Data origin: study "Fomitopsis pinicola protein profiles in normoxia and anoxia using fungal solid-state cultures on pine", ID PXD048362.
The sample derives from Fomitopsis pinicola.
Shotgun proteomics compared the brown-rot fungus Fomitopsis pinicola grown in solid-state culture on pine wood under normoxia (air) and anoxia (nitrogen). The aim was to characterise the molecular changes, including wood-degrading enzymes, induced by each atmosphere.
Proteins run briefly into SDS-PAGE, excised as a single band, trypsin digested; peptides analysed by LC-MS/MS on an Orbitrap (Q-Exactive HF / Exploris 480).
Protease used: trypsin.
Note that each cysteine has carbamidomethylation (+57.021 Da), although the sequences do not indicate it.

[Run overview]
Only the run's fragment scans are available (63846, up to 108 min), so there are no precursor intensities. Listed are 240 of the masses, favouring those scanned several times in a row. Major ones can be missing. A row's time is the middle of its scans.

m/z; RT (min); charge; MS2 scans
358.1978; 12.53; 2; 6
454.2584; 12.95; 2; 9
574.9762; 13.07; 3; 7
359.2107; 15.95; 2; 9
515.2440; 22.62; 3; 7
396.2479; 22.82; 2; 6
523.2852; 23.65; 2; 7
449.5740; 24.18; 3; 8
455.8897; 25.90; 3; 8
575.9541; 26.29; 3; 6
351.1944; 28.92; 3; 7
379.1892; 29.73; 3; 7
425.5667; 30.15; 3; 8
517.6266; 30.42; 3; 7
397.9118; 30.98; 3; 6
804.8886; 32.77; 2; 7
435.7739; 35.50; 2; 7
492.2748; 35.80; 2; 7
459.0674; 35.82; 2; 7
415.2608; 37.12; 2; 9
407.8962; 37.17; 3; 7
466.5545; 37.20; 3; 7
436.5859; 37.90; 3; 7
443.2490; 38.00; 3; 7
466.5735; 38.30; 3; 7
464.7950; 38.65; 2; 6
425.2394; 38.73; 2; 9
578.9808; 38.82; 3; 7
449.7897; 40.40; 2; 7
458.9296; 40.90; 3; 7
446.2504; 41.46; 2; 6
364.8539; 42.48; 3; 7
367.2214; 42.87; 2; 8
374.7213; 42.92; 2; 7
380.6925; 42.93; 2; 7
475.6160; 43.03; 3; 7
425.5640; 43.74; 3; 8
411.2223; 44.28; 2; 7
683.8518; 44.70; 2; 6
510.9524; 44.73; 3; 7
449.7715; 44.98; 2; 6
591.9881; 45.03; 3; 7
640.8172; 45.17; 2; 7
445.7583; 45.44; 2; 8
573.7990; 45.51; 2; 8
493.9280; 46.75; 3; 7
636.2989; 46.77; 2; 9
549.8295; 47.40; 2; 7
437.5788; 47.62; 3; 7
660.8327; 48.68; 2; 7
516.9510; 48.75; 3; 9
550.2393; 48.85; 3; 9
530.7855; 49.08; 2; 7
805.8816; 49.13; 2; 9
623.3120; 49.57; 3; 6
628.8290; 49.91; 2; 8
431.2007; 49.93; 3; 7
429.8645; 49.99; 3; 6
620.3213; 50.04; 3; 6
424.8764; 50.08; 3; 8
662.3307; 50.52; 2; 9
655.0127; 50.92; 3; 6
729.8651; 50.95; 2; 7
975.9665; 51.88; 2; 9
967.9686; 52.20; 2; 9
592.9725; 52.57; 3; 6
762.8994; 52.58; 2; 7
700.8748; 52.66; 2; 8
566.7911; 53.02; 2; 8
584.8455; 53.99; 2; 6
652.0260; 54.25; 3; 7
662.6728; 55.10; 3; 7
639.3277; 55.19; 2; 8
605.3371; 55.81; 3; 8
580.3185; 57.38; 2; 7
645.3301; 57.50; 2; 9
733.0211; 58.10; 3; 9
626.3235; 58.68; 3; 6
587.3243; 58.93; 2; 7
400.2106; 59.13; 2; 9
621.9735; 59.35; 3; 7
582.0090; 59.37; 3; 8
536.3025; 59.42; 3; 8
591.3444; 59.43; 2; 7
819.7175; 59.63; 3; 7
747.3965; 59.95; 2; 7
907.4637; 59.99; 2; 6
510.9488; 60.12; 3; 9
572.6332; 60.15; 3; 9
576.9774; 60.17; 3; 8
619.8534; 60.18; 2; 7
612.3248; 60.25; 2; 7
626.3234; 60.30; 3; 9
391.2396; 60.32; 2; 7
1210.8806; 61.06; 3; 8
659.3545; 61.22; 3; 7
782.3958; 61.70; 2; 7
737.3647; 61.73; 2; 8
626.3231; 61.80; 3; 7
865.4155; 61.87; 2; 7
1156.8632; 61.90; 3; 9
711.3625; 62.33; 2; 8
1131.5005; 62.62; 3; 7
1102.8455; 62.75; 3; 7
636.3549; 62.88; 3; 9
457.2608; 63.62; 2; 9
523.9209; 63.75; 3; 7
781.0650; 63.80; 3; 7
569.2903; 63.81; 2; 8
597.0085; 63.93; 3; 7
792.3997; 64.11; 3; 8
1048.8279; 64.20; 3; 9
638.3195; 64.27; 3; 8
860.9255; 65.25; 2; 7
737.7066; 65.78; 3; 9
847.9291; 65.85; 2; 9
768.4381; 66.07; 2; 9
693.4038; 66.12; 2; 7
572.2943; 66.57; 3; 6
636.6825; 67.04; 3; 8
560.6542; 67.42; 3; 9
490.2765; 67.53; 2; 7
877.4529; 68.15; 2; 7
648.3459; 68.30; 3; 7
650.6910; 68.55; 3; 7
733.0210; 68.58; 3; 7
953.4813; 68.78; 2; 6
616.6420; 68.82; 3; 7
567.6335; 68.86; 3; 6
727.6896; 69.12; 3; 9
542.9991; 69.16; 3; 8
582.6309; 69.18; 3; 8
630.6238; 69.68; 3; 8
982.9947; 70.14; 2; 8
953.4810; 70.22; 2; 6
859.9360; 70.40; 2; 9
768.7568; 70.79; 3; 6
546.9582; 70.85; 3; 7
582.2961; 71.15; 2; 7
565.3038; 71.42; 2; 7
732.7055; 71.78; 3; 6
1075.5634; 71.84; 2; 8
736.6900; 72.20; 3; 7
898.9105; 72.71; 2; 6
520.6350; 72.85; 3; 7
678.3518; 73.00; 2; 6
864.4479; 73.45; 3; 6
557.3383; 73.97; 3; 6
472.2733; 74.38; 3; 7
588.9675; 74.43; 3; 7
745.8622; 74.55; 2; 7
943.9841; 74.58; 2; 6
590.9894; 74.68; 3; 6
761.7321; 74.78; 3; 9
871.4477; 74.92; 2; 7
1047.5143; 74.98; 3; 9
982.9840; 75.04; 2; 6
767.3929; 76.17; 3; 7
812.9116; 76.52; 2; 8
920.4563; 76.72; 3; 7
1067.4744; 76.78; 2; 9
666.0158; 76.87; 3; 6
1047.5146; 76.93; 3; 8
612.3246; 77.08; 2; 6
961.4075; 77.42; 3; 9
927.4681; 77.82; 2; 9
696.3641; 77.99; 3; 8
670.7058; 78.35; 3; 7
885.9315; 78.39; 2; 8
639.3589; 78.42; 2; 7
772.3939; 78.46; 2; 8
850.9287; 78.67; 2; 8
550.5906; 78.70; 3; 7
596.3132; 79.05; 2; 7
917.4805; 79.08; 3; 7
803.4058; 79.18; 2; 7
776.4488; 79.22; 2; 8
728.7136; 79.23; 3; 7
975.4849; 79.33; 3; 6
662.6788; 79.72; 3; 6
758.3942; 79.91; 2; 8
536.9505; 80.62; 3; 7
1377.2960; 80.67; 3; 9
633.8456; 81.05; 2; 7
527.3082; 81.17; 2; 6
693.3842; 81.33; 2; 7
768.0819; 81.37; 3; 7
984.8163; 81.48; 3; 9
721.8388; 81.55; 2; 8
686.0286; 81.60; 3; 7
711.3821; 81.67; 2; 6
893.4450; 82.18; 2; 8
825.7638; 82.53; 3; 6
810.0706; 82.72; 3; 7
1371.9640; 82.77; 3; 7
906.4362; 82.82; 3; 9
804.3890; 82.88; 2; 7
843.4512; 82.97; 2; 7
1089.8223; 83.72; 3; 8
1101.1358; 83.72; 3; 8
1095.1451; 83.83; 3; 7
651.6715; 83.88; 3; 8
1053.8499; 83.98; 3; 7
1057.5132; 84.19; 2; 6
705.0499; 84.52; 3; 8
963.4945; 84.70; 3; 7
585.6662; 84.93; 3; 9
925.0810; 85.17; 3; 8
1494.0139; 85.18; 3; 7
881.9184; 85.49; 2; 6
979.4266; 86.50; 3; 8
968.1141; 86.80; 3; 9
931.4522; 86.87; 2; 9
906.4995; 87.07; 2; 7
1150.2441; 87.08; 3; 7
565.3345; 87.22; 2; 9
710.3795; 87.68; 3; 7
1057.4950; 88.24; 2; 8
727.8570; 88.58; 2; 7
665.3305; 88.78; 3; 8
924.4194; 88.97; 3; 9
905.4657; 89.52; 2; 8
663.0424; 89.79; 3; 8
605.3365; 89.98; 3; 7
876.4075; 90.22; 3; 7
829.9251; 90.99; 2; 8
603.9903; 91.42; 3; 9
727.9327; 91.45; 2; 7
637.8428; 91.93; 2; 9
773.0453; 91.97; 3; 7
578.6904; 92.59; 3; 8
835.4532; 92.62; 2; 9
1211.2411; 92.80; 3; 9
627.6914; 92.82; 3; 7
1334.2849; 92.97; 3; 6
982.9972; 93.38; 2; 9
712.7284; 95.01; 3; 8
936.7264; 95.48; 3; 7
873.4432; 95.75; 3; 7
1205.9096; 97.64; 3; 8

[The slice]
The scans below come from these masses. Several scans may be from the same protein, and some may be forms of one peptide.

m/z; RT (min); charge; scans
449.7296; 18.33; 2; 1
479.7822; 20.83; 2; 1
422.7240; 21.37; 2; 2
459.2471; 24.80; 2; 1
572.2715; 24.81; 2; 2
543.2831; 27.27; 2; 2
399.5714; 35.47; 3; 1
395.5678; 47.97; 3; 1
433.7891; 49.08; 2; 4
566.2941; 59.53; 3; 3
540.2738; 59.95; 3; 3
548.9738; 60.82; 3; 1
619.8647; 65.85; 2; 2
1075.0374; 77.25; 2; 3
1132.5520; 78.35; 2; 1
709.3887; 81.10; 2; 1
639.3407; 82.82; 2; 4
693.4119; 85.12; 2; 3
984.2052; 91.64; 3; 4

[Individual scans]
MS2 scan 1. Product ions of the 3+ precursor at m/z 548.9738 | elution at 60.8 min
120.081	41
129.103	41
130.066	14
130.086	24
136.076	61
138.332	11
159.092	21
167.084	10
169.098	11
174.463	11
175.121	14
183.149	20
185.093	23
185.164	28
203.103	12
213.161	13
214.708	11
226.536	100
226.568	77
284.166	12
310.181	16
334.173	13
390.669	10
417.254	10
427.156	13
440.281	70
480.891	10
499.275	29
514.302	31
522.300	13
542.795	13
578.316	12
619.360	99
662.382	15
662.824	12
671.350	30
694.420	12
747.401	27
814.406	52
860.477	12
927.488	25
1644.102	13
Peak annotations: {"136.076": "imm(Y)", "175.121": "y1", "310.181": "y5^2", "334.173": "b6-18^2", "522.300": "y4", "619.360": "y5", "814.406": "b7", "927.488": "b8"}
Proposed peptide: ARDQTLELVPIYAR (fairly high)
From: GB1/RHD3-type G domain-containing protein (SEY1, S8G2Q9, Fomitopsis schrenkii)

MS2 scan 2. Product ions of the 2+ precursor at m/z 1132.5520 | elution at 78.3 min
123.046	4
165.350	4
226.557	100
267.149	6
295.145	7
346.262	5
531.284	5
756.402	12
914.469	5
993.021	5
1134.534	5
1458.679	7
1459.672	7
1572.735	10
Peak annotations: {"267.149": "a2", "295.145": "b2", "531.284": "y5", "756.402": "y7", "914.469": "y9", "1458.679": "y15", "1459.672": "y15 13C", "1572.735": "y16"}
Proposed peptide: FFVNAINGSDDGLGTPQGALRD (fairly high)
From: NAD-binding protein (FOMPIDRAFT_1041084, S8FUM8, Fomitopsis schrenkii)

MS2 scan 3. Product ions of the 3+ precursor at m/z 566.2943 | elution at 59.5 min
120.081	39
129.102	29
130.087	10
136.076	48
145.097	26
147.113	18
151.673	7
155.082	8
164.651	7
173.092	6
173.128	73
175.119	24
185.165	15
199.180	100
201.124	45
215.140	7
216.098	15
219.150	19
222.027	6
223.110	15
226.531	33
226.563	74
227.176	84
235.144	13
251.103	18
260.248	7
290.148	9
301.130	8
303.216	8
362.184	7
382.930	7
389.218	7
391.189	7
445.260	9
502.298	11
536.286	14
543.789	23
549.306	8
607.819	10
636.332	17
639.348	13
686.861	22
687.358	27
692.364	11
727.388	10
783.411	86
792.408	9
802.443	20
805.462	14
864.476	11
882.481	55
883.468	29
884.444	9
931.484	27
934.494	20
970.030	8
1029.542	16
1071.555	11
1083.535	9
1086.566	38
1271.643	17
Peak annotations: {"120.081": "imm(F)", "129.102": "y1-18", "130.087": "y1-17", "136.076": "imm(Y)", "147.113": "y1", "173.128": "a2", "201.124": "b2", "536.286": "y9^2", "692.364": "y6", "792.408": "y13^2", "805.462": "y7", "934.494": "y8", "1071.555": "y9"}
Proposed peptide: ISYVYHELFNNGIK (high)
From: Vacuolar protein sorting-associated protein 1 (FOMPIDRAFT_1051435, S8E045, Fomitopsis schrenkii)

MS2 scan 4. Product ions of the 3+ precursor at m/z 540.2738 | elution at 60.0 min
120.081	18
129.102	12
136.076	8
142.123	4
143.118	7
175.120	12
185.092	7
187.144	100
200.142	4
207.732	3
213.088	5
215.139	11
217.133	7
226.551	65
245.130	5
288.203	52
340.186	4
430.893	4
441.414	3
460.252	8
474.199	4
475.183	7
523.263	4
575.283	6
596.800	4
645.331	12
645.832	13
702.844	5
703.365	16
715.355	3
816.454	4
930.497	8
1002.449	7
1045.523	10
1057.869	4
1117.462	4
Peak annotations: {"120.081": "imm(F)", "175.120": "y1", "185.092": "internal DP-28", "187.144": "a2", "213.088": "internal DP", "215.139": "b2", "217.133": "internal PF-28", "245.130": "internal PF", "288.203": "y2", "460.252": "y4", "474.199": "internal PFDN", "475.183": "internal DPFD", "523.263": "y9^2", "575.283": "y5", "596.800": "y10^2", "645.331": "y11^2", "645.832": "y11^2 13C", "702.844": "y12^2", "703.365": "y6", "816.454": "y7", "930.497": "y8", "1045.523": "y9"}
Proposed peptide: TIDPFDNIKDGDIR (fairly high) / TIDPFDQVKDGDIR (very low)
From: Vacuolar protein sorting-associated protein 1 (FOMPIDRAFT_1051435, S8E045, Fomitopsis schrenkii)

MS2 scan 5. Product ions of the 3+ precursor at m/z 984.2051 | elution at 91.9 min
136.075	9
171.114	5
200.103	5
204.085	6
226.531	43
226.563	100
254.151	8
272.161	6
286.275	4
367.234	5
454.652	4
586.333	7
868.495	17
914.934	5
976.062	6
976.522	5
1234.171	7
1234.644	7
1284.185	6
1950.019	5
Peak annotations: {"171.114": "b2", "254.151": "b3-18", "272.161": "b3", "367.234": "b4-18", "586.333": "y6", "868.495": "y9", "976.062": "y19^2", "1234.171": "y24^2"}
Proposed peptide: GITIVGTDGWLSIQSVQIVDGPKPVGGTR (low)
From: NAD-binding protein (FOMPIDRAFT_1041084, S8FUM8, Fomitopsis schrenkii), if the peptide is right

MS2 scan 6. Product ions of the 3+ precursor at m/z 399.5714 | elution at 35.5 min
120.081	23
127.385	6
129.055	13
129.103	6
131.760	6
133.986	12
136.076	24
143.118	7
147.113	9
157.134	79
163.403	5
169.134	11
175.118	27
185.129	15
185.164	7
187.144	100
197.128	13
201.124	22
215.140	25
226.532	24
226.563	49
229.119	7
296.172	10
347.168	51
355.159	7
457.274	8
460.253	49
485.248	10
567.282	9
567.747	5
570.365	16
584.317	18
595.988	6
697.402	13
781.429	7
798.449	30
Peak annotations: {"129.103": "y1-18", "147.113": "y1", "157.134": "a2", "185.129": "b2", "485.248": "y4", "584.317": "y5", "697.402": "y6", "781.429": "y7-17", "798.449": "y7"}
Proposed peptide: AITLTLVNHSK (high)
From: Vacuolar protein sorting-associated protein 1 (FOMPIDRAFT_1051435, S8E045, Fomitopsis schrenkii)

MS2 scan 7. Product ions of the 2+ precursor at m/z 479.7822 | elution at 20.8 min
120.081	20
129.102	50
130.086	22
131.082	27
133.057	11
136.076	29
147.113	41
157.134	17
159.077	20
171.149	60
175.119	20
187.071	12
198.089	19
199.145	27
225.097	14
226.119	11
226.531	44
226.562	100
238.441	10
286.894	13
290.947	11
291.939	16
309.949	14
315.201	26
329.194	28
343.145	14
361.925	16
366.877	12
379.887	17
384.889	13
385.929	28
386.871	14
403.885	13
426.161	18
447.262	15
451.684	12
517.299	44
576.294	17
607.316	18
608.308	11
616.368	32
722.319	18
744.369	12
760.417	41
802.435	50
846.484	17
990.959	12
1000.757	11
Peak annotations: {"129.102": "y1-18", "130.086": "y1-17", "147.113": "y1", "171.149": "a2", "199.145": "b2", "315.201": "y3", "576.294": "y6", "760.417": "y8"}
Proposed peptide: VVALSSSPAK (fairly high)
From: GroES-like protein (DAEQUDRAFT_732296, A0A165LR07, Daedalea quercina)

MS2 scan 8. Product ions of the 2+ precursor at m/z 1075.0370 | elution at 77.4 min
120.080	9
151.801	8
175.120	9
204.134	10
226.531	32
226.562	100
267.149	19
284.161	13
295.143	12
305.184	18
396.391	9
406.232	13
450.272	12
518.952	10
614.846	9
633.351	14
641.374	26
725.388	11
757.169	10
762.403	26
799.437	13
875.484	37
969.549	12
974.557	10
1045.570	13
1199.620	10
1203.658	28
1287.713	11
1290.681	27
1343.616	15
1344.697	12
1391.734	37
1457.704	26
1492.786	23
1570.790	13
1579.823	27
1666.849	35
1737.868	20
Against scan 2, the neutral mass is about 115.03 Da lighter. Recurring here: scan 2's b2. Shifted by that mass: that scan's y7 to 641.374 (y6 here), y9 to 799.437 (y8 here), y16 to 1457.704 (y15 here).
Peak annotations: {"120.080": "imm(F)", "175.120": "y1", "267.149": "a2", "295.143": "b2", "641.374": "y6", "725.388": "y7-17", "799.437": "y8", "969.549": "y10", "1199.620": "y12", "1457.704": "y15", "1570.790": "y16", "1737.868": "y18-18"}
Proposed peptide: FFVNAINGSDDGLGTPQGALR (fairly high)
From: NAD-binding protein (FOMPIDRAFT_1041084, S8FUM8, Fomitopsis schrenkii)

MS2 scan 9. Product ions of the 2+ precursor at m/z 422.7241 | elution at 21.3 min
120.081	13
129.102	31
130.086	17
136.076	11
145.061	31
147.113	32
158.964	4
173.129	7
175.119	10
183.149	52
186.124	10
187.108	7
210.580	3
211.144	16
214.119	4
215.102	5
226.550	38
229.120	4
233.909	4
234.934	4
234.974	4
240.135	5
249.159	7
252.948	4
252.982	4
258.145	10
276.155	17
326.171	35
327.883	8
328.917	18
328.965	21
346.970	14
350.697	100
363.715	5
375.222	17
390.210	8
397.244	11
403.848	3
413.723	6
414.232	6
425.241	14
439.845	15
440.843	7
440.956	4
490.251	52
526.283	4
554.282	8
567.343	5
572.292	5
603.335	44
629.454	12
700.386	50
Peak annotations: {"129.102": "y1-18", "130.086": "y1-17", "145.061": "b2", "147.113": "y1", "183.149": "internal PI-28", "187.108": "internal DV-28", "211.144": "internal PI", "214.119": "a3", "215.102": "internal DV", "229.120": "internal ID", "258.145": "y2-18", "276.155": "y2", "326.171": "internal PID", "350.697": "y6^2", "375.222": "y3", "413.723": "parent-18^2", "425.241": "internal PIDV", "490.251": "y4", "554.282": "internal PIDVE", "603.335": "y5", "700.386": "y6"}
Proposed peptide: GSPIDVEK (high)
From: NAD-binding protein (FOMPIDRAFT_1041084, S8FUM8, Fomitopsis schrenkii)

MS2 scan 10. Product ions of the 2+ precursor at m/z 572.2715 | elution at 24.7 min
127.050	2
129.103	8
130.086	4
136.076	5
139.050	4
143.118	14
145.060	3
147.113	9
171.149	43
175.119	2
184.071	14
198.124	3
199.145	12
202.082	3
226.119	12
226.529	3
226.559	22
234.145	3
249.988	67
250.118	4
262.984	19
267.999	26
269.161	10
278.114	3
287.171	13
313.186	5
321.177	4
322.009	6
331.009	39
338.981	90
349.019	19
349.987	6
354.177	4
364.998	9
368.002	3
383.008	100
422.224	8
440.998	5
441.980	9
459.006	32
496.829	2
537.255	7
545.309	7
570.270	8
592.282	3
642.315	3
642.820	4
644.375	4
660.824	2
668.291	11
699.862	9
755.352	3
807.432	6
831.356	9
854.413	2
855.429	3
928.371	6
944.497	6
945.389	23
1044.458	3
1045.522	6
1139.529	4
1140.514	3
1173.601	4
Peak annotations: {"129.103": "y1-18", "130.086": "y1-17", "136.076": "imm(Y)", "147.113": "y1", "171.149": "a2", "199.145": "b2", "234.145": "y2", "313.186": "b3", "321.177": "y3", "422.224": "y4", "537.255": "y5", "668.291": "y6", "831.356": "y7", "928.371": "y8-17", "945.389": "y8", "1044.458": "y9"}
Proposed peptide: VVNYMDTSSK (high)
From: NAD-binding protein (FOMPIDRAFT_1041084, S8FUM8, Fomitopsis schrenkii)
Likely interfering peptide: GSGIPQQTHYVGNNIK (3+, m/z 571.63): b2 145.060, b3 202.082, y6 644.375, y7 807.432, y8 944.497, y10 1173.601

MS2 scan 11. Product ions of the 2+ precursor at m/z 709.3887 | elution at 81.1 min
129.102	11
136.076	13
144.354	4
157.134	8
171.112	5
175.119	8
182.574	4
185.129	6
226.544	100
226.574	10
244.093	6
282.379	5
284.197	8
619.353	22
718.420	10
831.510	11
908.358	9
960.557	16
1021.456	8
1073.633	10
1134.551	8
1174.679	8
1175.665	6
Peak annotations: {"136.076": "imm(Y)", "175.119": "y1", "244.093": "b2", "619.353": "y5", "718.420": "y6", "831.510": "y7", "960.557": "y8", "1073.633": "y9", "1174.679": "y10"}
Proposed peptide: DQTLELVPIYAR (high)
From: GB1/RHD3-type G domain-containing protein (SEY1, S8G2Q9, Fomitopsis schrenkii)

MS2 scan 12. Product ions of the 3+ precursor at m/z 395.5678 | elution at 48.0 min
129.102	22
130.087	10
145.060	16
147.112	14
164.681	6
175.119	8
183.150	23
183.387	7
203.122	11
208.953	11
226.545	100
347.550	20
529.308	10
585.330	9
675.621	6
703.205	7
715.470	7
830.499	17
Against scan 9, this peptide measures about 340.25 Da heavier. Recurring here: scan 9's b2 and y1. Shifted by that mass: scan 9's y3 to 715.470 (y6 here), y4 to 830.499 (y7 here).
Peak annotations: {"129.102": "y1-18", "130.087": "y1-17", "145.060": "b2", "147.112": "y1", "347.550": "y9^3", "715.470": "y6", "830.499": "y7"}
Proposed peptide: GSPIDVEKLVK (fairly high)
From: NAD-binding protein (FOMPIDRAFT_1041084, S8FUM8, Fomitopsis schrenkii)

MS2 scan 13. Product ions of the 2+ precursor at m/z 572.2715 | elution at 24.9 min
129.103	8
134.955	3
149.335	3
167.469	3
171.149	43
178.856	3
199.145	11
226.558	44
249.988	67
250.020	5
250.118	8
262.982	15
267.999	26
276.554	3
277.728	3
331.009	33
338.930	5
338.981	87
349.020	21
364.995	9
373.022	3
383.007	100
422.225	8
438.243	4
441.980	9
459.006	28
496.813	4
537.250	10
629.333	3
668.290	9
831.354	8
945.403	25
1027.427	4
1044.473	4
Same precursor as scan 10 and at about the same time. Recurring here: that scan's b2, y4, y5, y6, y7, y8 and y9.
Peak annotations: {"129.103": "y1-18", "171.149": "a2", "199.145": "b2", "422.225": "y4", "537.250": "y5", "668.290": "y6", "831.354": "y7", "945.403": "y8", "1027.427": "y9-17", "1044.473": "y9"}
Proposed peptide: VVNYMDTSSK (high)
From: NAD-binding protein (FOMPIDRAFT_1041084, S8FUM8, Fomitopsis schrenkii)

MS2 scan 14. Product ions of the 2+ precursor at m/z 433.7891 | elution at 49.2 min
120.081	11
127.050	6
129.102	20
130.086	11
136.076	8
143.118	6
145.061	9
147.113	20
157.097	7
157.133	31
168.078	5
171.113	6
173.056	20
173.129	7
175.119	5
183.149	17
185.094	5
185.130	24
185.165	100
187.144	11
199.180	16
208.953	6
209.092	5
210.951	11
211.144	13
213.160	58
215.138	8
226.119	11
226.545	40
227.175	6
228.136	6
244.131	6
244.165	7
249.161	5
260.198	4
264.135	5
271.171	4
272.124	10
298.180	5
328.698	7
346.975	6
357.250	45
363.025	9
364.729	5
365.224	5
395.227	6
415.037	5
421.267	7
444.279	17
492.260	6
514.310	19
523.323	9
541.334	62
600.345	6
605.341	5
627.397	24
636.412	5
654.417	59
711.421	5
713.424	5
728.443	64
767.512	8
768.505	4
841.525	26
Peak annotations: {"129.102": "y1-18", "130.086": "y1-17", "147.113": "y1", "157.097": "internal PS-28", "183.149": "internal LP-28", "185.094": "internal PS", "185.165": "a2", "199.180": "internal IL-28", "211.144": "internal LP", "213.160": "b2", "227.175": "internal IL", "260.198": "y2", "271.171": "y5^2", "357.250": "y3", "395.227": "internal LPSP", "444.279": "y4", "523.323": "y5-18", "541.334": "y5", "636.412": "y6-18", "654.417": "y6"}
Proposed peptide: VILPSPIK (high)
From: NAD-binding protein (FOMPIDRAFT_1041084, S8FUM8, Fomitopsis schrenkii)
Likely interfering peptide: DGVALITLNRPK (3+, m/z 432.93): b2 173.056, y2 244.165, b3 272.124, y4 514.310, y5 627.397, y6 728.443, y7 841.525

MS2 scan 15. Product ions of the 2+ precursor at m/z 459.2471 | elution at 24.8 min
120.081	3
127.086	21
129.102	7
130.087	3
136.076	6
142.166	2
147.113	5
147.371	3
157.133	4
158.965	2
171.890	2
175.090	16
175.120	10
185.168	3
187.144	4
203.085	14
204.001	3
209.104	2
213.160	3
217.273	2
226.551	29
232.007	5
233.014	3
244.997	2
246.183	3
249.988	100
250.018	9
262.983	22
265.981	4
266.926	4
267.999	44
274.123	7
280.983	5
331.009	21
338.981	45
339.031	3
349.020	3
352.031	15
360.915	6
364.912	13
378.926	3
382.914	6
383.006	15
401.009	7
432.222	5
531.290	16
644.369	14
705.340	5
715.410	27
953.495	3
Peak annotations: {"175.090": "a2", "175.120": "y1", "203.085": "b2", "274.123": "b3", "432.222": "y3", "531.290": "y4", "644.369": "y5", "715.410": "y6"}
Proposed peptide: AMAIVQER (high)
From: Vacuolar protein sorting-associated protein 1 (FOMPIDRAFT_1051435, S8E045, Fomitopsis schrenkii)

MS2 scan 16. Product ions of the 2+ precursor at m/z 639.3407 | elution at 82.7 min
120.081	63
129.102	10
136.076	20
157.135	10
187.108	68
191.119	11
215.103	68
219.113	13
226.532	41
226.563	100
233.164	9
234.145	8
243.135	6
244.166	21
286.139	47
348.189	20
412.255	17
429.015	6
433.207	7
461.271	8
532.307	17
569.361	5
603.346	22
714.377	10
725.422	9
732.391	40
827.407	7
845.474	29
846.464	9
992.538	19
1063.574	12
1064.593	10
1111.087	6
Peak annotations: {"120.081": "imm(F)", "129.102": "y1-18", "187.108": "a2", "191.119": "internal AF-28", "215.103": "b2", "219.113": "internal AF", "234.145": "y2", "243.135": "internal IE", "286.139": "b3", "348.189": "y3", "433.207": "b4", "461.271": "y4", "532.307": "y5", "603.346": "y6", "714.377": "y7-18", "732.391": "y7", "845.474": "y8", "992.538": "y9", "1063.574": "y10"}
Proposed peptide: DVAFIEAALNSK (high)
From: NAD-binding protein (FOMPIDRAFT_1041084, S8FUM8, Fomitopsis schrenkii)

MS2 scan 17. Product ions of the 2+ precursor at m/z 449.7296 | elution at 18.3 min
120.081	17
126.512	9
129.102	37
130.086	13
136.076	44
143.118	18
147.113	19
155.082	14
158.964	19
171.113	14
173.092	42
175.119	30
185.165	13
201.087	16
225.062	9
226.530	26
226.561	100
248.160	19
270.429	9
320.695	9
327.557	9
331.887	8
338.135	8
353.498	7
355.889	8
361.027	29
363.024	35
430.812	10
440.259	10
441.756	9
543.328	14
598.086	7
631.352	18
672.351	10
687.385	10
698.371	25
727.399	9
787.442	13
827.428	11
Peak annotations: {"129.102": "y1-18", "130.086": "y1-17", "136.076": "imm(Y)", "147.113": "y1", "173.092": "a2", "201.087": "b2", "248.160": "y2", "338.135": "internal SSY", "698.371": "y6"}
Proposed peptide: AESSYLTK (fairly high)
From: GB1/RHD3-type G domain-containing protein (SEY1, S8G2Q9, Fomitopsis schrenkii)

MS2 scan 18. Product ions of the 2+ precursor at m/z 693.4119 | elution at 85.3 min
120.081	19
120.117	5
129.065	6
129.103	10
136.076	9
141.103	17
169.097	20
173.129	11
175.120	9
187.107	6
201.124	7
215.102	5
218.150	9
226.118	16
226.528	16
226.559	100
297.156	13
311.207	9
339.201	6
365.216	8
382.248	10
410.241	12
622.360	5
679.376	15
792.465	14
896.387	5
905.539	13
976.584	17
Peak annotations: {"120.081": "imm(F)", "129.065": "internal AG", "129.103": "y1-18", "141.103": "a2", "169.097": "b2", "201.124": "y2-17", "218.150": "y2", "226.118": "internal PAG", "297.156": "b4", "339.201": "internal PAGI", "365.216": "y3", "382.248": "a5", "410.241": "b5", "622.360": "y6", "679.376": "y7", "792.465": "y8", "905.539": "y9", "976.584": "y10"}
Proposed peptide: APAGIAILGSGIFAK (high)
From: NAD-binding protein (FOMPIDRAFT_1041084, S8FUM8, Fomitopsis schrenkii)

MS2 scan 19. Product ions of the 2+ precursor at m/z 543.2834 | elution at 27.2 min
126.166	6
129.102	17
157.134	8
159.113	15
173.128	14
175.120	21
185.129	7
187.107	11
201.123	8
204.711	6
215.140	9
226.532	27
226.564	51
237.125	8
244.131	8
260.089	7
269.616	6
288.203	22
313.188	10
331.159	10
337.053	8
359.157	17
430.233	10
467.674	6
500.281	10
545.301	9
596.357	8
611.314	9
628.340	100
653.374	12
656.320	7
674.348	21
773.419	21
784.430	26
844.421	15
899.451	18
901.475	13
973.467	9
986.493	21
Peak annotations: {"159.113": "a2", "175.120": "y1", "187.107": "b2", "260.089": "internal SDG", "288.203": "y2", "331.159": "a4", "359.157": "b4", "611.314": "y5-17", "628.340": "y5", "784.430": "y7", "899.451": "y8", "986.493": "y9"}
Proposed peptide: VSDGVPNEIR (high)
From: NAD-binding protein (FOMPIDRAFT_1041084, S8FUM8, Fomitopsis schrenkii)
Likely interfering peptide: LAQVEAEVAR (2+, m/z 543.30): b2 185.129, b3 313.188, y5 545.301, y6 674.348, y7 773.419, y8 901.475

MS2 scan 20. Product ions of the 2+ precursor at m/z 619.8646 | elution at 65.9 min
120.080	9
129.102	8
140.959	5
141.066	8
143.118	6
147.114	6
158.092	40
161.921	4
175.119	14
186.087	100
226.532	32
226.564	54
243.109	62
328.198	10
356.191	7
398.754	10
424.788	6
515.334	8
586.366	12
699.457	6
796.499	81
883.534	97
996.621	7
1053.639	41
Peak annotations: {"158.092": "a2", "175.119": "y1", "186.087": "b2", "243.109": "b3", "328.198": "a4", "356.191": "b4", "398.754": "y7^2", "515.334": "y4", "586.366": "y5", "699.457": "y6", "796.499": "y7", "883.534": "y8", "996.621": "y9", "1053.639": "y10"}
Proposed peptide: NAGISPLAINLR (high)
From: Vacuolar protein sorting-associated protein 1 (FOMPIDRAFT_1051435, S8E045, Fomitopsis schrenkii)

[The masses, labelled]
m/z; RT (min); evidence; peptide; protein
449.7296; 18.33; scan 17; AESSYLTK; SEY1
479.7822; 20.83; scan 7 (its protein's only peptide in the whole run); VVALSSSPAK; GroES-like protein (A0A165LR07) (rests on one peptide)
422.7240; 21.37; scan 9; GSPIDVEK; NAD-binding protein (S8FUM8)
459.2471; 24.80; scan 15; AMAIVQER; Vacuolar protein sorting-associated protein 1 (S8E045)
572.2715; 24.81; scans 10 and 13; VVNYMDTSSK; NAD-binding protein (S8FUM8)
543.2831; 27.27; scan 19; VSDGVPNEIR; NAD-binding protein (S8FUM8)
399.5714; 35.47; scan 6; AITLTLVNHSK; Vacuolar protein sorting-associated protein 1 (S8E045)
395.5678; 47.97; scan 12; GSPIDVEKLVK; NAD-binding protein (S8FUM8)
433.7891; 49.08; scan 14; VILPSPIK; NAD-binding protein (S8FUM8)
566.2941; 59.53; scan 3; ISYVYHELFNNGIK; Vacuolar protein sorting-associated protein 1 (S8E045)
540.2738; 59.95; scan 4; TIDPFDNIKDGDIR; Vacuolar protein sorting-associated protein 1 (S8E045)
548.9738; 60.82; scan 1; ARDQTLELVPIYAR; SEY1
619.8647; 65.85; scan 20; NAGISPLAINLR; Vacuolar protein sorting-associated protein 1 (S8E045)
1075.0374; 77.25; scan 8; FFVNAINGSDDGLGTPQGALR; NAD-binding protein (S8FUM8)
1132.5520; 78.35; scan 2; FFVNAINGSDDGLGTPQGALRD; NAD-binding protein (S8FUM8)
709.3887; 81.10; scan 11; DQTLELVPIYAR; SEY1
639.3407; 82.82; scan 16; DVAFIEAALNSK; NAD-binding protein (S8FUM8)
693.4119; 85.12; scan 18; APAGIAILGSGIFAK; NAD-binding protein (S8FUM8)
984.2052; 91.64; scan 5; GITIVGTDGWLSIQSVQIVDGPKPVGGTR (uncertain); NAD-binding protein (S8FUM8), if the peptide is right

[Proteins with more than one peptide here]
- Scans 1, 11 and 17: 3 peptides of GB1/RHD3-type G domain-containing protein (SEY1, S8G2Q9, Fomitopsis schrenkii). These scans cover residues 513-520 and 595-608 of its 779 residues.
- Scans 2, 8, 9, 10, 12, 13, 14, 16, 18 and 19: 9 peptides of NAD-binding protein (FOMPIDRAFT_1041084, S8FUM8, Fomitopsis schrenkii). These scans cover residues 2-16, 173-182, 212-219 and 323-376 of its 378 residues. Scan 5 may belong here too.
- Scans 3, 4, 6, 15 and 20: 5 peptides of Vacuolar protein sorting-associated protein 1 (FOMPIDRAFT_1051435, S8E045, Fomitopsis schrenkii). These scans cover residues 134-145, 381-408, 521-528 and 631-641 of its 692 residues.